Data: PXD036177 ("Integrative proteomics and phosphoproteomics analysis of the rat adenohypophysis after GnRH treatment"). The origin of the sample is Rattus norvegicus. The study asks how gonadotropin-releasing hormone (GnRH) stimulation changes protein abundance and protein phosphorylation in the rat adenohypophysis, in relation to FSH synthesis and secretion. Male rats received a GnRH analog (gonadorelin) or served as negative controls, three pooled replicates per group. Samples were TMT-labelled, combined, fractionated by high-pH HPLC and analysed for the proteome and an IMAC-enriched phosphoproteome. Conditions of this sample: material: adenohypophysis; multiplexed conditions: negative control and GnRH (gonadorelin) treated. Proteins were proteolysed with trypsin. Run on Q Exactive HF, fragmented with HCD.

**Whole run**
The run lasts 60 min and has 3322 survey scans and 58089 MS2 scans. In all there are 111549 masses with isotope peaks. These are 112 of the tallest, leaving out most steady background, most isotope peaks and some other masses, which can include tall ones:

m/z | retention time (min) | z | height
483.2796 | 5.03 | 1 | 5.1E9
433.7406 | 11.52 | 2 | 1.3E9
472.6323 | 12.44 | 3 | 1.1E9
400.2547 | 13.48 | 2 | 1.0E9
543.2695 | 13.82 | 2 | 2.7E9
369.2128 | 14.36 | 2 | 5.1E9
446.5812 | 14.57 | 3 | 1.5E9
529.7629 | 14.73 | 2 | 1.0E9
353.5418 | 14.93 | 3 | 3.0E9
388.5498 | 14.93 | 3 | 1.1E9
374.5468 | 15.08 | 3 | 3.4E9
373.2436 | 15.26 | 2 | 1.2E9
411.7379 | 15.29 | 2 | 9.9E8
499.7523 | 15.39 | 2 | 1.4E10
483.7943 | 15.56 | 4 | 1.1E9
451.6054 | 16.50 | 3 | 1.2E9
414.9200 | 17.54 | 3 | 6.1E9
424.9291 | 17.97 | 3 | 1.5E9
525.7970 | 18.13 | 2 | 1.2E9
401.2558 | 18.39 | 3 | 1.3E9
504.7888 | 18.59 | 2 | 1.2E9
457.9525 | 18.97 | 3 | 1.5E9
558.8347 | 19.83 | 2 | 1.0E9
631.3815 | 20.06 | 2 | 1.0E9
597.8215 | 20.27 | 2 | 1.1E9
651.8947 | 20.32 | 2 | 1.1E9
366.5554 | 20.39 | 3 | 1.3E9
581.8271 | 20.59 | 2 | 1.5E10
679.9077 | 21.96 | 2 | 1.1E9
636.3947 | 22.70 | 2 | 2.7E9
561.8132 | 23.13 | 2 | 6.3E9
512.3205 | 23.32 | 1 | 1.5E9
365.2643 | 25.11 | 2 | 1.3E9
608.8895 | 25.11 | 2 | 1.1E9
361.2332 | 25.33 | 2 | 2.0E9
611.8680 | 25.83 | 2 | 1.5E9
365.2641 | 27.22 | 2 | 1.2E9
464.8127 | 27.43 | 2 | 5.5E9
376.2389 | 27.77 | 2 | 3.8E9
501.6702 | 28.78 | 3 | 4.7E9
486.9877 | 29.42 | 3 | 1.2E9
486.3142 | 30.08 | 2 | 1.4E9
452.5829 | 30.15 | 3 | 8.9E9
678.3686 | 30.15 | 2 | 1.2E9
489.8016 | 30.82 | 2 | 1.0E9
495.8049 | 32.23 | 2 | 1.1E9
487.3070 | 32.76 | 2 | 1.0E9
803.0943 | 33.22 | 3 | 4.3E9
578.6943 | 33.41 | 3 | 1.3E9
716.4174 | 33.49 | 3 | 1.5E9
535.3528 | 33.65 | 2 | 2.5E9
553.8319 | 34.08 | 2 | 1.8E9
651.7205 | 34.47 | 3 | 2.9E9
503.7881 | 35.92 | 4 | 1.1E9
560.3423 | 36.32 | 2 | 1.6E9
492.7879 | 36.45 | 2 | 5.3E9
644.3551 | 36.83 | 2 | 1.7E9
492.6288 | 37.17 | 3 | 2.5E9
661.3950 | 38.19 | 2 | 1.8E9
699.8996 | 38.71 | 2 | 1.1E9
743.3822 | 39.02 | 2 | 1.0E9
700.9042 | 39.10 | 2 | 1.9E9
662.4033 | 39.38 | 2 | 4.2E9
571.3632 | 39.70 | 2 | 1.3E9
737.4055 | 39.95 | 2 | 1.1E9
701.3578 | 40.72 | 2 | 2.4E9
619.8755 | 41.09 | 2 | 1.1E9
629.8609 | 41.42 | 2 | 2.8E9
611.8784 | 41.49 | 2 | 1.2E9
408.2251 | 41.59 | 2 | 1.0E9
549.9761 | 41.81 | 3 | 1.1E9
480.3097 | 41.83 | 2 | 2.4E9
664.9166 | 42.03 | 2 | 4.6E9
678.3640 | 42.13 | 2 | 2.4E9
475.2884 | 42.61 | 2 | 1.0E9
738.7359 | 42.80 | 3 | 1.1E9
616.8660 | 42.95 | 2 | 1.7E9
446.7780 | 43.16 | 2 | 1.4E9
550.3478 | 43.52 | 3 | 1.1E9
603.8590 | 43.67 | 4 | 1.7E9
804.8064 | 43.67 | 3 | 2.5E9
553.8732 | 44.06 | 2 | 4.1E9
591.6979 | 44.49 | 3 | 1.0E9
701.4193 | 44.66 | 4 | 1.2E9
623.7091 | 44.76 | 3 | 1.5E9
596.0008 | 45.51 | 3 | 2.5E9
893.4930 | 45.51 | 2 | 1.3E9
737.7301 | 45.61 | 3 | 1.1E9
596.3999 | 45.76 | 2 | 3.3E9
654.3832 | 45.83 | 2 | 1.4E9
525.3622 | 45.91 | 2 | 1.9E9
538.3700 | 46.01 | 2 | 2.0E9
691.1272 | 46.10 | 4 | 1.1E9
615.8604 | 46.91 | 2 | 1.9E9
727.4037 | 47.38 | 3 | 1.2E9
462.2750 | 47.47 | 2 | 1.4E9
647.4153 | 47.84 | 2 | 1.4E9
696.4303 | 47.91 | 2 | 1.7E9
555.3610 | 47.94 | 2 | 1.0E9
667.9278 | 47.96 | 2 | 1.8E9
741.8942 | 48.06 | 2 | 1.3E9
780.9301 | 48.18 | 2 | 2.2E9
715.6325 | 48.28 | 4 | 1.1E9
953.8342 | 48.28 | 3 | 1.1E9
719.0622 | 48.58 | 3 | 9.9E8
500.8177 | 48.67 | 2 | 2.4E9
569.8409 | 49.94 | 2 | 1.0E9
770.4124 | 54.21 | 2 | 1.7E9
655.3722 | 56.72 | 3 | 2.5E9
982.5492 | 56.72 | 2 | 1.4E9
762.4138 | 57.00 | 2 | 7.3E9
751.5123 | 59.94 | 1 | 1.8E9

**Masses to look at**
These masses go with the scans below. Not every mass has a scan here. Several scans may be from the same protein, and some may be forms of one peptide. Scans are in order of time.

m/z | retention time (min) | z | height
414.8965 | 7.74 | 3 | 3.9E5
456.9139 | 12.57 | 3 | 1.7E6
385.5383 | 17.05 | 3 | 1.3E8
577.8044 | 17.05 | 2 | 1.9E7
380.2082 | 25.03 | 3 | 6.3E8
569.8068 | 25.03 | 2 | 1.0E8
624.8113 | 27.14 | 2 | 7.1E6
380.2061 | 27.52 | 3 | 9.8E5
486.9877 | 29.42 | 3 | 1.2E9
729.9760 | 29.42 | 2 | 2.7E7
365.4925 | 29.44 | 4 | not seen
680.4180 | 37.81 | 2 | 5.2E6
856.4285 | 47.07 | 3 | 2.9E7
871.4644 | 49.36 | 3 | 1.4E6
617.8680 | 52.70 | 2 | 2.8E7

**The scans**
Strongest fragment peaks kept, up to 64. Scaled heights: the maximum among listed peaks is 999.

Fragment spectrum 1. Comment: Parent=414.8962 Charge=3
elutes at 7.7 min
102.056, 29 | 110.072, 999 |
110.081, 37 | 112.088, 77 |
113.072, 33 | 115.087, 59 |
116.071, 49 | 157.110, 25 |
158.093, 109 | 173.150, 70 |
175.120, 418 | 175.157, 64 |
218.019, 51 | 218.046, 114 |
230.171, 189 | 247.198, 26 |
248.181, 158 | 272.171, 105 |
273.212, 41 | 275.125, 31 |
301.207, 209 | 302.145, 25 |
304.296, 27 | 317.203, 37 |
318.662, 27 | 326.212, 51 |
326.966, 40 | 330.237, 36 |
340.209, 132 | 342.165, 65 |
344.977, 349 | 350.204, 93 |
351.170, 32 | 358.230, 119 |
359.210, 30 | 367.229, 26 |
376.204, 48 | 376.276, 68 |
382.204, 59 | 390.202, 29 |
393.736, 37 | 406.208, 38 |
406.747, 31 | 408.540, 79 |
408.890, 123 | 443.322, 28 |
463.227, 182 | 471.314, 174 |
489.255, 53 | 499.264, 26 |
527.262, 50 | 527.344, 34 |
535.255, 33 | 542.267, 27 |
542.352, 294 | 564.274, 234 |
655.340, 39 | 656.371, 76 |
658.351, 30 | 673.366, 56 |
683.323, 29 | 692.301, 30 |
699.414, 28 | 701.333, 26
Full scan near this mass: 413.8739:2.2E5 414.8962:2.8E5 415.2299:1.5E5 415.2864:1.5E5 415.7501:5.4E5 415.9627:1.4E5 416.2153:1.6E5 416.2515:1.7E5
Identified fragments:
110.07 immonium H
112.09 immonium R-NH3
157.11 y1-H2O
158.09 y1-NH3
175.12 y1
230.17 whole tag
302.15 y3-NH3
330.24 a1
340.21 b4++
342.17 y7-H2O++
351.17 y7++
358.23 b1
406.21 y4
408.89 prec-H2O+++
443.32 a2
463.23 y5
471.31 b2
542.35 b3
564.27 y6
683.32 y7-H2O
701.33 y7
Top hit: (tmt)-QLAHTGSSGR
Confidence: confident
Source protein: SH3 domain-binding protein 1 (Sh3bp1, D3ZFJ3)

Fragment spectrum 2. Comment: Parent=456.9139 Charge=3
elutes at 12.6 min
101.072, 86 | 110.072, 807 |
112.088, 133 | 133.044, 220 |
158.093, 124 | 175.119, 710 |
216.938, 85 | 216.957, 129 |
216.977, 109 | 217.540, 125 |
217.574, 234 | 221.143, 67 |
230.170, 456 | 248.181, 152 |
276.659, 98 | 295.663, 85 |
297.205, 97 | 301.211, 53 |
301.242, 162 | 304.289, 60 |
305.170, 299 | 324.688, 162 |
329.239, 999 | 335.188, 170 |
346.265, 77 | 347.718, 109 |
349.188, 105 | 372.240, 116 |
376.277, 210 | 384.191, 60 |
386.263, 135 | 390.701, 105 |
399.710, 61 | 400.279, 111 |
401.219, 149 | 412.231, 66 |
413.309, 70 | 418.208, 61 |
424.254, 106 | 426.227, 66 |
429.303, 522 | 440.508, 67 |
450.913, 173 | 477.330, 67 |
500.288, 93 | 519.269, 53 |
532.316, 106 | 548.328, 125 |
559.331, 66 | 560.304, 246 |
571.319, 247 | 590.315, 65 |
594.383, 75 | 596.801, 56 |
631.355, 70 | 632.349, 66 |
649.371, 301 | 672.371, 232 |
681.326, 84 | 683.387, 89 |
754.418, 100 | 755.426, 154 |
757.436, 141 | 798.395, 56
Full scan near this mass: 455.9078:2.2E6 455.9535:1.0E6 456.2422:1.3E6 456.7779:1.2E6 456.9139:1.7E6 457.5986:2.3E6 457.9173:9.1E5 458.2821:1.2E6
Identified fragments: nothing assigned
Top hit: unknown

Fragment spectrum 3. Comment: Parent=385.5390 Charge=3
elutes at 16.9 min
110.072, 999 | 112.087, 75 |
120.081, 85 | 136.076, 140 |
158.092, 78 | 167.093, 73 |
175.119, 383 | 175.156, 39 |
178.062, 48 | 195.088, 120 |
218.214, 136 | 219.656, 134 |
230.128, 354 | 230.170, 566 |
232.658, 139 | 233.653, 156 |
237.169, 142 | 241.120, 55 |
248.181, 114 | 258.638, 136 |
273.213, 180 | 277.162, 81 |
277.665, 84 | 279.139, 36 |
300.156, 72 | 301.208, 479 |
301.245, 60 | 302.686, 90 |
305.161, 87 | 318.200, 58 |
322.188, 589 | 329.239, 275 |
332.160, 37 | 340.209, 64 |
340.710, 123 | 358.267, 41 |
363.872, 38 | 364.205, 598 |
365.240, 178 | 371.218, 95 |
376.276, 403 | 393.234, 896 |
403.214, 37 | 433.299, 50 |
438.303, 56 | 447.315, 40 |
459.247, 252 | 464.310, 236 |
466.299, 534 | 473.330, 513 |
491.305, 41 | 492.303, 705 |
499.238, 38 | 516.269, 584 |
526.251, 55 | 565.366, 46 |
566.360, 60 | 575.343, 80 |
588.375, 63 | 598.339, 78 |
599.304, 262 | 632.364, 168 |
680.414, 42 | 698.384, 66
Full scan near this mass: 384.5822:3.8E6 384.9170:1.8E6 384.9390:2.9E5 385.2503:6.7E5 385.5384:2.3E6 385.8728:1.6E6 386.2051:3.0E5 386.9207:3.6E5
Identified fragments:
110.07 immonium H
112.09 immonium R-NH3
120.08 immonium F
136.08 immonium Y
158.09 y1-NH3
167.09 internal-GH-CO
175.12 y1
195.09 internal-GH
230.13 y3++
230.17 whole tag
258.64 y4++
305.16 y2-NH3
322.19 y2
364.21 prec-CH4SO+++
365.24 a1
393.23 b1
459.25 y3
464.31 a2
492.30 b2
499.24 y4-NH3
516.27 y4
575.34 b3-CH4SO
599.30 y5-CH4SO
632.36 b4-CH4SO
Top hit: (tmt)-YVM(ox)GHFR
Confidence: confident
Source protein: Pro-opiomelanocortin (Pomc, P01194)

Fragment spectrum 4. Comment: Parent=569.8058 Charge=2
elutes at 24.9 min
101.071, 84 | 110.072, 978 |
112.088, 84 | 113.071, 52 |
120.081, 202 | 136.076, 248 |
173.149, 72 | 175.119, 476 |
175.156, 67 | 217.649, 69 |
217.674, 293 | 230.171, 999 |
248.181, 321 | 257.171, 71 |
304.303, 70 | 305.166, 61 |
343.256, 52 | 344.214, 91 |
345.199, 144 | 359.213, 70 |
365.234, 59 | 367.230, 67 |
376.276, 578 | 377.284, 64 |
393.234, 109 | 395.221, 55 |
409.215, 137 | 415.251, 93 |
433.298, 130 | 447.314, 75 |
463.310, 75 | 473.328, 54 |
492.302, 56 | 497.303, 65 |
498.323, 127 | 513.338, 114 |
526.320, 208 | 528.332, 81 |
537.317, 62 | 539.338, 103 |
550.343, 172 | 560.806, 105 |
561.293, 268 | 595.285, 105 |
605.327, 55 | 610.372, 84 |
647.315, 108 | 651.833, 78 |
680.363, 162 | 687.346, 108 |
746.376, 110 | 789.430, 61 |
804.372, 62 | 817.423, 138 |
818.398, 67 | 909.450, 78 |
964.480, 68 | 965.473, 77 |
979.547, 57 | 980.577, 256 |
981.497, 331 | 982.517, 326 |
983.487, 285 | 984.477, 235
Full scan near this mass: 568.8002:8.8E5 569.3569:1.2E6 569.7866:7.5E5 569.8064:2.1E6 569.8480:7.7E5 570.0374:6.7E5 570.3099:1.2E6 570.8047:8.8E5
Relative to scan 3, the neutral mass is about 16.00 Da lighter. Shared peaks include scan 3's b1, b2 and y1.
Identified fragments:
110.07 immonium H
112.09 immonium R-NH3
120.08 immonium F
136.08 immonium Y
175.12 y1
230.17 whole tag
393.23 b1
409.22 b5++
492.30 b2
560.81 prec-H2O++
561.29 prec-NH3++
605.33 b3-H2O
647.32 y5
680.36 b4
746.38 y6
789.43 a5
817.42 b5
Top hit: (tmt)-YVMGHFR
Confidence: fairly confident
Source protein: Pro-opiomelanocortin (Pomc, P01194)

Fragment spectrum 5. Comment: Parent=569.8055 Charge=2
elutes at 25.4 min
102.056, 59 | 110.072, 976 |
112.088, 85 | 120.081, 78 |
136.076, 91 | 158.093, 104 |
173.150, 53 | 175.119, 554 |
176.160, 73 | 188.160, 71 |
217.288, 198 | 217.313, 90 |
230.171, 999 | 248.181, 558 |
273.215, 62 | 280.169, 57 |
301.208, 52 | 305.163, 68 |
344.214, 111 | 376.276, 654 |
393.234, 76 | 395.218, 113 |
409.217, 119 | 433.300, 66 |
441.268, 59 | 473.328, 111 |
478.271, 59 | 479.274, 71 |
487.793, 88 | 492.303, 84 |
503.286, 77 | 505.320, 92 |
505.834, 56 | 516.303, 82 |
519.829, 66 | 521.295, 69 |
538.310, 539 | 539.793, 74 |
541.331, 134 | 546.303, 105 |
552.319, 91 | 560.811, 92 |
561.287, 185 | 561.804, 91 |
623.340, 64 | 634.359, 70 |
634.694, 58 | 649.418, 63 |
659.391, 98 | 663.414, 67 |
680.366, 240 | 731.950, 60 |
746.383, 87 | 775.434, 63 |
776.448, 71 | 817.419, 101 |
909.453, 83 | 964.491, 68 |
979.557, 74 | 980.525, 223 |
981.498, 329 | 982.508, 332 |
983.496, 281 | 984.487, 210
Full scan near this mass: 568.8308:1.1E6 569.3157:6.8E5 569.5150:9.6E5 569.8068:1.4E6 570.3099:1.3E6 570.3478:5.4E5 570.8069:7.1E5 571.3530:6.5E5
The same precursor as scan 4. The peaks in common include scan 4's b1, b2, b4, b5, b5++, y1 and y6.
Identified fragments:
110.07 immonium H
112.09 immonium R-NH3
120.08 immonium F
136.08 immonium Y
158.09 y1-NH3
175.12 y1
230.17 whole tag
305.16 y2-NH3
393.23 b1
409.22 b5++
492.30 b2
561.29 prec-NH3++
623.34 b3
680.37 b4
746.38 y6
817.42 b5
964.49 b6
Top hit: (tmt)-YVMGHFR
Confidence: confident
Source protein: Pro-opiomelanocortin (Pomc, P01194)

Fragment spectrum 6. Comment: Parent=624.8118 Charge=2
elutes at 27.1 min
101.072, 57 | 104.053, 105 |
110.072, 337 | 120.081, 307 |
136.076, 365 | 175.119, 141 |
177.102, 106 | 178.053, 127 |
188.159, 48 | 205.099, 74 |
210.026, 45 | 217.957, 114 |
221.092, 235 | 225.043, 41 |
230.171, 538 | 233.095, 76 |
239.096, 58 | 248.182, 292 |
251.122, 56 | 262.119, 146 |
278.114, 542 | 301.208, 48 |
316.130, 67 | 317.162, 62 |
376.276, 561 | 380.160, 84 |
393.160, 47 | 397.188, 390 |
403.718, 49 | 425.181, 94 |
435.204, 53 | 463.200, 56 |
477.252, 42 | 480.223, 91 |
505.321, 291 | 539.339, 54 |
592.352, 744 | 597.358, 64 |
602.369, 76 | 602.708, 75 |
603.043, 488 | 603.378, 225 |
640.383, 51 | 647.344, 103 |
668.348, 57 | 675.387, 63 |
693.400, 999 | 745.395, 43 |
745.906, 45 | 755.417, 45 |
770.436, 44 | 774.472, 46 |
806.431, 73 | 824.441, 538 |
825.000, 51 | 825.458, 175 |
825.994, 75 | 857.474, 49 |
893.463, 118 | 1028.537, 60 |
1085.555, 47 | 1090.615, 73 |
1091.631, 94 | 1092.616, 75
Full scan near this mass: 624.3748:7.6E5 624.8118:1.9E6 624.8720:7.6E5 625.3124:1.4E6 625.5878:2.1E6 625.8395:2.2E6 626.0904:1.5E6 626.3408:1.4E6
Identified fragments:
104.05 immonium M
120.08 immonium F
136.08 immonium Y
177.10 internal-GF-CO
205.10 internal-GF
221.09 b2
230.17 whole tag
233.10 internal-MT
262.12 internal-GGF
278.11 b3
376.28 y1
393.16 internal-GGFM
397.19 a4
403.72 y5-H2O++
425.18 b4
477.25 y6-H2O++
505.32 y2
592.35 y3
675.39 y4-H2O
693.40 y4
806.43 y5-H2O
824.44 y5
1028.54 y7
1085.56 y8
Top hit: YGGFMTSEK(tmt)
Confidence: confident
Source protein: Pro-opiomelanocortin (Pomc, P01194)

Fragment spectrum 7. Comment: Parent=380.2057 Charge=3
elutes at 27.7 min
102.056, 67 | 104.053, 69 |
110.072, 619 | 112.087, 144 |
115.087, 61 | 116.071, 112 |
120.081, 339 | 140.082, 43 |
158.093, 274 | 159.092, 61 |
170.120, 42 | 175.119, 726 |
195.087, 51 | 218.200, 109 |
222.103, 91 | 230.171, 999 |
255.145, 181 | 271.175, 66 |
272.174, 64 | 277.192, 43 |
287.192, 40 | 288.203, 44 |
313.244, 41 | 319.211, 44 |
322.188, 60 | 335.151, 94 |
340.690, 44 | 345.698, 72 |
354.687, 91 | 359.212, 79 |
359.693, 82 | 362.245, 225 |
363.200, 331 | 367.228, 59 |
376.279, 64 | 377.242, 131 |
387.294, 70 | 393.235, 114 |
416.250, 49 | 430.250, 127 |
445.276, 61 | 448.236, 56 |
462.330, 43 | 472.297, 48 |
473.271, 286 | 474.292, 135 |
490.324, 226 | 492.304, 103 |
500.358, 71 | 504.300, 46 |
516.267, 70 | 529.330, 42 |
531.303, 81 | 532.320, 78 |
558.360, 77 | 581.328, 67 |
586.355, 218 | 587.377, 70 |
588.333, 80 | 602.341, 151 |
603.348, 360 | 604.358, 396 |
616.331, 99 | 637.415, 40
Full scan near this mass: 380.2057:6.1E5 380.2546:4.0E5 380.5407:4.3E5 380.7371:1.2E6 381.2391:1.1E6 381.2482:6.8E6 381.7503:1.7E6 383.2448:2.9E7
The same neutral mass as scan 5, in a different charge state, but 2 min later. Recurring here: that scan's b1, b2 and y1.
Identified fragments:
104.05 immonium M
110.07 immonium H
112.09 immonium R-NH3
120.08 immonium F
158.09 y1-NH3
175.12 y1
230.17 whole tag
322.19 y2
393.24 b1
474.29 b2-H2O
492.30 b2
516.27 y4
Top hit: (tmt)-YVMGHFR
Confidence: confident
Source protein: Pro-opiomelanocortin (Pomc, P01194)

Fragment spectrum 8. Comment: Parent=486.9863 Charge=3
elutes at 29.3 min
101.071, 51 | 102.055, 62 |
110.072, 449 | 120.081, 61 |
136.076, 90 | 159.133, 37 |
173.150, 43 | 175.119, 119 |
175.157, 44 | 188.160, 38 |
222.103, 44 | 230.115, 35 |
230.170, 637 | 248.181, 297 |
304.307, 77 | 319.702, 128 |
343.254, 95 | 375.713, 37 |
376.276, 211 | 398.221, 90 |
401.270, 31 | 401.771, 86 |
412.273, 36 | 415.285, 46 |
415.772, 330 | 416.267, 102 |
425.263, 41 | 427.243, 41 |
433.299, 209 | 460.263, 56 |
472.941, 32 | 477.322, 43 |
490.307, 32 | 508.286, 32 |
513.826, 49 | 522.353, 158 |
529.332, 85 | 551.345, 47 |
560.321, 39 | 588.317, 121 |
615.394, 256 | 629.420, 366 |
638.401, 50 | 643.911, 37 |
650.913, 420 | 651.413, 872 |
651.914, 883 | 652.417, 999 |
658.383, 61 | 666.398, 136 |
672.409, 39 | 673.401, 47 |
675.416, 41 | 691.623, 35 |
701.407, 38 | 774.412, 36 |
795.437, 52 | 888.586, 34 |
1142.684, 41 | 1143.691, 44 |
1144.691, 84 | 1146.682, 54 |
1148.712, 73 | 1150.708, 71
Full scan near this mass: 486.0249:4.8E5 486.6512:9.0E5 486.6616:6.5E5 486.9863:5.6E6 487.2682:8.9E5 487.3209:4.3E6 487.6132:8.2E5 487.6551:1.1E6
Identified fragments:
230.17 whole tag
376.28 y1
415.29 y2-H2O
415.77 b3++
416.27 y2-NH3
433.30 y2
513.83 b5++
522.35 y6++
629.42 y4
Top hit: (tmt)-WGK(tmt)PVGK(tmt)
Confidence: fairly confident
Source protein: Pro-opiomelanocortin (Pomc, P01194)

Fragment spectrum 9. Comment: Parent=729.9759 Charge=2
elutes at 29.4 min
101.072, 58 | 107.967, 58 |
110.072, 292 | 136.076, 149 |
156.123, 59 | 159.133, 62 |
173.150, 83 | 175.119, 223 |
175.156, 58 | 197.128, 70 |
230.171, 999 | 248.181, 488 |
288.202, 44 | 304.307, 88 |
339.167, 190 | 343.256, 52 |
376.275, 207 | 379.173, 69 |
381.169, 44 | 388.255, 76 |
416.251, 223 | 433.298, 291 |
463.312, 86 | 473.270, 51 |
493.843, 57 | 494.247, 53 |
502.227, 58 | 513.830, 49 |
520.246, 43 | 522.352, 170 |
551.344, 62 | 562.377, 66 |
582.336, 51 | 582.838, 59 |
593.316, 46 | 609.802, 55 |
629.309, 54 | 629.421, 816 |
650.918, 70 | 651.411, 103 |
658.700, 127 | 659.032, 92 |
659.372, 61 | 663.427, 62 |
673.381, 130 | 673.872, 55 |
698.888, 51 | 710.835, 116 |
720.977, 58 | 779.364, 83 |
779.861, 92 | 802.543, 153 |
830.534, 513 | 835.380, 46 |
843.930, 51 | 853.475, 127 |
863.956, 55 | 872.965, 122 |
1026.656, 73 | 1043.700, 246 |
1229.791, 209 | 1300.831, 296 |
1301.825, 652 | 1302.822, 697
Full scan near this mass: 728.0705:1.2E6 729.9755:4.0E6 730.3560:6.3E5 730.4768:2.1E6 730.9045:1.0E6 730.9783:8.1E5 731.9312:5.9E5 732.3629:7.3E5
Same neutral mass as scan 8, in a different charge state and at about the same time. The peaks in common include that scan's b5++, y1, y2, y4 and y6++.
Identified fragments:
230.17 whole tag
376.28 y1
388.26 a1
416.25 b1
433.30 y2
473.27 b2
493.84 y5++
513.83 b5++
522.35 y6++
629.42 y4
720.98 prec-H2O++
802.54 a3
830.53 b3
1026.66 b5
1043.70 y6
Top hit: (tmt)-WGK(tmt)PVGK(tmt)
Confidence: fairly confident
Source protein: Pro-opiomelanocortin (Pomc, P01194)

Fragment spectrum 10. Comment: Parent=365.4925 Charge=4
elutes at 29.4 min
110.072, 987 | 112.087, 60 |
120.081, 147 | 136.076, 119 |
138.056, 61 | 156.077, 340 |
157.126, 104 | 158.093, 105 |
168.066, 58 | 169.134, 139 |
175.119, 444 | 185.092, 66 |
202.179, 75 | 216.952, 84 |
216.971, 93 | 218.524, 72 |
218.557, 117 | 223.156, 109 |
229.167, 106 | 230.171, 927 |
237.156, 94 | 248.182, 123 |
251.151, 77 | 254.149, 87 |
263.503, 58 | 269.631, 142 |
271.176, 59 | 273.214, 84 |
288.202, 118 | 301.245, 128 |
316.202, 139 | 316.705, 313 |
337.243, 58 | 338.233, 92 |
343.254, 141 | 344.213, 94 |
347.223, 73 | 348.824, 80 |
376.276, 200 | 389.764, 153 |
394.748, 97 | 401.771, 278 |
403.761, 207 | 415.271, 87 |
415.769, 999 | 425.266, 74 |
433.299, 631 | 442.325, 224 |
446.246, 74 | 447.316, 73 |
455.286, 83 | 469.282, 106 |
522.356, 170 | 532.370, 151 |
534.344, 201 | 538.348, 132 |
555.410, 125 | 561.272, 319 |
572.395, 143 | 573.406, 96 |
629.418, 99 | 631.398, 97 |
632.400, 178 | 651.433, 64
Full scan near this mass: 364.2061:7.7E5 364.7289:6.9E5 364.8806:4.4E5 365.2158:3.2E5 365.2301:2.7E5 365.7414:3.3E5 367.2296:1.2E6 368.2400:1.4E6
The same neutral mass as scan 9, in a different charge state and at about the same time. Shared peaks include scan 9's y1, y2, y4 and y6++.
Identified fragments:
230.17 whole tag
254.15 internal-PVG
376.28 y1
415.77 b3++
433.30 y2
455.29 b4-H2O++
522.36 y6++
532.37 y3
629.42 y4
Top hit: (tmt)-WGK(tmt)PVGK(tmt)
Confidence: confident
Source protein: Pro-opiomelanocortin (Pomc, P01194)

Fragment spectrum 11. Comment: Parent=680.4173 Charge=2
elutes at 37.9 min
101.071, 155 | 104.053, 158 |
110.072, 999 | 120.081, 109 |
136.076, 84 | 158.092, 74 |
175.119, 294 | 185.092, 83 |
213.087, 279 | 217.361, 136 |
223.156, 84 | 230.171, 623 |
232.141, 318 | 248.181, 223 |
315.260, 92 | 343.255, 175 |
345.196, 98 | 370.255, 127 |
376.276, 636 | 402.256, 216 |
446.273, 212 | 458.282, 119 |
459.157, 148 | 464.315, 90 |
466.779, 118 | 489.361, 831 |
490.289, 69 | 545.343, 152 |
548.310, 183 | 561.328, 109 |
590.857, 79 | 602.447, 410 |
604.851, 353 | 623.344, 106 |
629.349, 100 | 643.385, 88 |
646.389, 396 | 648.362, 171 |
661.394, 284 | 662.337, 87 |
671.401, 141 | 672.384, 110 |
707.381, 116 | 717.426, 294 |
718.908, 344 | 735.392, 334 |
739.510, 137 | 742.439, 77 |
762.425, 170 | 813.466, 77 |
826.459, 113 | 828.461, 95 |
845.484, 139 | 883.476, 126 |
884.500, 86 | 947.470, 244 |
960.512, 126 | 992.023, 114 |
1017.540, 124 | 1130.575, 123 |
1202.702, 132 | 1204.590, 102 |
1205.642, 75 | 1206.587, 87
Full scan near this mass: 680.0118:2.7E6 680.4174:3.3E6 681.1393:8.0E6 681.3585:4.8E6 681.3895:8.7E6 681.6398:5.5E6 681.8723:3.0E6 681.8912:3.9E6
Identified fragments:
230.17 whole tag
315.26 a1
343.26 b1
376.28 y1
458.28 b2
489.36 y2
602.45 y3
Top hit: (tmt)-IDENGLIK(tmt)
Confidence: doubtful
Alternatives: (tmt)-DIQDGLLK(tmt), doubtful
Source protein: Syntaxin binding protein 3 (Stxbp3, Q99PV2), if the peptide is right
Looks chimeric with: (tmt)-IM(ox)ASSPDMDQATVSALR (3+), giving y1 175.12, y4 446.27, b2 490.29, y5 545.34, b3 561.33, y6 646.39, b4 648.36, y7 717.43, b5 735.39, y8 845.48, b7 947.47, y9 960.51, y11 1206.59

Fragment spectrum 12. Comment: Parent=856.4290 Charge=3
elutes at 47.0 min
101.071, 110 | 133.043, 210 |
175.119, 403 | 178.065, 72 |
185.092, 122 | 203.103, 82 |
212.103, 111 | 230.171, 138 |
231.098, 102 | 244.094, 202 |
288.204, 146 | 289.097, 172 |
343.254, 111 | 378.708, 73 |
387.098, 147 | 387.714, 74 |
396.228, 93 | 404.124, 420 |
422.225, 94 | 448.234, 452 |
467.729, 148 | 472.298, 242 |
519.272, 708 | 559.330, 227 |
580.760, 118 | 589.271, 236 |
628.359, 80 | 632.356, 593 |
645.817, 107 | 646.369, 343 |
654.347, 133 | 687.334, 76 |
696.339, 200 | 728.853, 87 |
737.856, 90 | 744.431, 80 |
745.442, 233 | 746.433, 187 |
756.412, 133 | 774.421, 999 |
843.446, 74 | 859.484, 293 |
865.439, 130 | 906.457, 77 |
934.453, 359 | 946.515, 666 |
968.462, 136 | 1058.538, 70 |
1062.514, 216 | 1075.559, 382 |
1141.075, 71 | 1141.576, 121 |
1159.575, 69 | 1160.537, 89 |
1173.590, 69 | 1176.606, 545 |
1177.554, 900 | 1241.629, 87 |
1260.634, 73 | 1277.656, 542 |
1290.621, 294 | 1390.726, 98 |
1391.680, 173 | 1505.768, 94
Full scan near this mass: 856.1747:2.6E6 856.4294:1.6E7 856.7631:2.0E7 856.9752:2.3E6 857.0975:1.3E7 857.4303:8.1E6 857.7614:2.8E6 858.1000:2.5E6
Identified fragments:
101.07 immonium Q
133.04 immonium C(cam)
175.12 y1
185.09 internal-TT-H2O
203.10 internal-TT
230.17 whole tag
231.10 internal-TE
244.09 internal-QD
288.20 y2
289.10 internal-QC(cam)
343.25 b1
404.12 internal-C(cam)QD
448.23 y3
472.30 b2
519.27 y4
559.33 b3
632.36 y5
745.44 y6
756.41 b5-H2O
774.42 b5
859.48 y7
906.46 a6
934.45 b6
946.52 y8
1058.54 y9-NH3
1062.51 b7
1075.56 y9
1159.58 y10-NH3
1176.61 y10
1260.63 y11-NH3
1277.66 y11
1290.62 b9
1390.73 y12
1391.68 b10
1505.77 y13
Top hit: (tmt)-LESSQC(cam)QDLTTESNLLAC(cam)IR
Confidence: confident
Source protein: Pro-opiomelanocortin (Pomc, P01194)

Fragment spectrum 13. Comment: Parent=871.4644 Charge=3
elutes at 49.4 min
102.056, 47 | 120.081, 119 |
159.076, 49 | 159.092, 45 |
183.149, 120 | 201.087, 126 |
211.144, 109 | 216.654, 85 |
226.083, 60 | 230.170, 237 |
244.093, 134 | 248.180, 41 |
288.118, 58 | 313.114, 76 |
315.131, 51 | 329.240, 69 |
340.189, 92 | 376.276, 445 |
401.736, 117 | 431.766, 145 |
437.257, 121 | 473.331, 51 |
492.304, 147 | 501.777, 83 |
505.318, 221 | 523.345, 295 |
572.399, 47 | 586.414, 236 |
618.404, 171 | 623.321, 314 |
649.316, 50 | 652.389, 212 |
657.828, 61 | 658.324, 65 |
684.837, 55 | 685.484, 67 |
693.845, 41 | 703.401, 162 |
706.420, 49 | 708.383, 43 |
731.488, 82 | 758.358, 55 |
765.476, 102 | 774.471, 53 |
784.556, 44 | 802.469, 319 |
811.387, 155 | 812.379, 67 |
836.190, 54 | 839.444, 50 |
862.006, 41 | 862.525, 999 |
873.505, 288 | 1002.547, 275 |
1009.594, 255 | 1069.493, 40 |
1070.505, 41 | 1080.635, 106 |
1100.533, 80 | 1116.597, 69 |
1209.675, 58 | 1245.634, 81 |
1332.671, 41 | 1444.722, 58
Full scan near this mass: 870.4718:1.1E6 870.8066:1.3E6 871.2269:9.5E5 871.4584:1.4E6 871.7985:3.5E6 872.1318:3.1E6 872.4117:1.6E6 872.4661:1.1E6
Identified fragments:
102.06 immonium E
120.08 immonium F
159.08 internal-SA
183.15 internal-PL-CO
201.09 internal-AE
211.14 internal-PL
226.08 internal-EN-H2O
230.17 whole tag
244.09 internal-EN
288.12 internal-ESA
315.13 internal-AEN
329.24 b1
340.19 internal-PLE
376.28 y1
431.77 y5++
492.30 b2
523.35 y2
652.39 y3
703.40 b4
765.48 y4
774.47 a5
802.47 b5
862.53 y5
873.51 b6
1002.55 b7
1009.59 y6
1080.64 y7
1116.60 b8
1209.68 y8
1245.63 b9
1332.67 b10
Top hit: (tmt)-VYPNVAENESAEAFPLEFK(tmt)
Confidence: confident
Source protein: Pro-opiomelanocortin (Pomc, P01194)

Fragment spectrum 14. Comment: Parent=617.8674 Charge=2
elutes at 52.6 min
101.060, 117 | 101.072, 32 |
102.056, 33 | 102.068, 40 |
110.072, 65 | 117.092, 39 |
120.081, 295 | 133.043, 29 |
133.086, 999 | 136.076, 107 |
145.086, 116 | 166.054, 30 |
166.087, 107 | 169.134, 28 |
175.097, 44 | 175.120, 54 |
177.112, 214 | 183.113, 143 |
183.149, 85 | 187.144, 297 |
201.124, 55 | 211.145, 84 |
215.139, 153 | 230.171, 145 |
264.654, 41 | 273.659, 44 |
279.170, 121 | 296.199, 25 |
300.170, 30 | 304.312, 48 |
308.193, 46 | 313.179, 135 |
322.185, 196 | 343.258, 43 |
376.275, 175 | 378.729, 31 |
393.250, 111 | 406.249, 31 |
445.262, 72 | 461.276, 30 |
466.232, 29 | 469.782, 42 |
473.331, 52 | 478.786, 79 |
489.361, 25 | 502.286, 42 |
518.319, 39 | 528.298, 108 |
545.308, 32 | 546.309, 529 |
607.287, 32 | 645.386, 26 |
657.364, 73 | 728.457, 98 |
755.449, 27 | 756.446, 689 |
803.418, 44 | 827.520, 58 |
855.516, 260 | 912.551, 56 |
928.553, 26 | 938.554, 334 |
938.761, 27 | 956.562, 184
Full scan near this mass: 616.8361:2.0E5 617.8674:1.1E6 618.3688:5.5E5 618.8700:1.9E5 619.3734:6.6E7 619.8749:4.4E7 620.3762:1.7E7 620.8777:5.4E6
Identified fragments:
101.07 immonium Q
120.08 immonium F
166.09 y1
230.17 whole tag
279.17 y2
445.26 b2
461.28 y4-H2O
518.32 a3
528.30 b3-H2O
546.31 b3
756.45 b5
827.52 a6
855.52 b6
938.55 b7-H2O
956.56 b7
Top hit: (tmt)-SQTPLVTLF
Confidence: confident
Source protein: Pro-opiomelanocortin (Pomc, P01194)

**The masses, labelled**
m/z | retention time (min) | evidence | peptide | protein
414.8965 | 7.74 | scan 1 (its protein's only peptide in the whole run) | (tmt)-QLAHTGSSGR | Sh3bp1 (rests on one peptide)
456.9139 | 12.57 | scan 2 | not assigned | -
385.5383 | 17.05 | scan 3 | (tmt)-YVM(ox)GHFR | Pomc
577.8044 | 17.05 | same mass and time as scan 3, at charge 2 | (tmt)-YVM(ox)GHFR | Pomc
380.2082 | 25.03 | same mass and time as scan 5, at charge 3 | (tmt)-YVMGHFR | Pomc
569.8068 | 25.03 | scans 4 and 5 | (tmt)-YVMGHFR | Pomc
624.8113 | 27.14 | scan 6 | YGGFMTSEK(tmt) | Pomc
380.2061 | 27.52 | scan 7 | (tmt)-YVMGHFR | Pomc
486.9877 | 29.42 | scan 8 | (tmt)-WGK(tmt)PVGK(tmt) | Pomc
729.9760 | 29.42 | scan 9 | (tmt)-WGK(tmt)PVGK(tmt) | Pomc
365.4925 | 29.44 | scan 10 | (tmt)-WGK(tmt)PVGK(tmt) | Pomc
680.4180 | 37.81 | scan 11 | (tmt)-IDENGLIK(tmt) (only a guess) | Stxbp3, if the peptide is right
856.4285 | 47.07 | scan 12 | (tmt)-LESSQC(cam)QDLTTESNLLAC(cam)IR | Pomc
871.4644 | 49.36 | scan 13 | (tmt)-VYPNVAENESAEAFPLEFK(tmt) | Pomc
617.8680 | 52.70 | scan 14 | (tmt)-SQTPLVTLF | Pomc

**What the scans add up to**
- Scans 3, 4, 5, 6, 7, 8, 9, 10, 12, 13 and 14: 6 peptides of Pro-opiomelanocortin (Pomc, P01194). These scans cover residues 29-48, 77-83, 132-138, 145-163 and 205-222 of its 235 residues.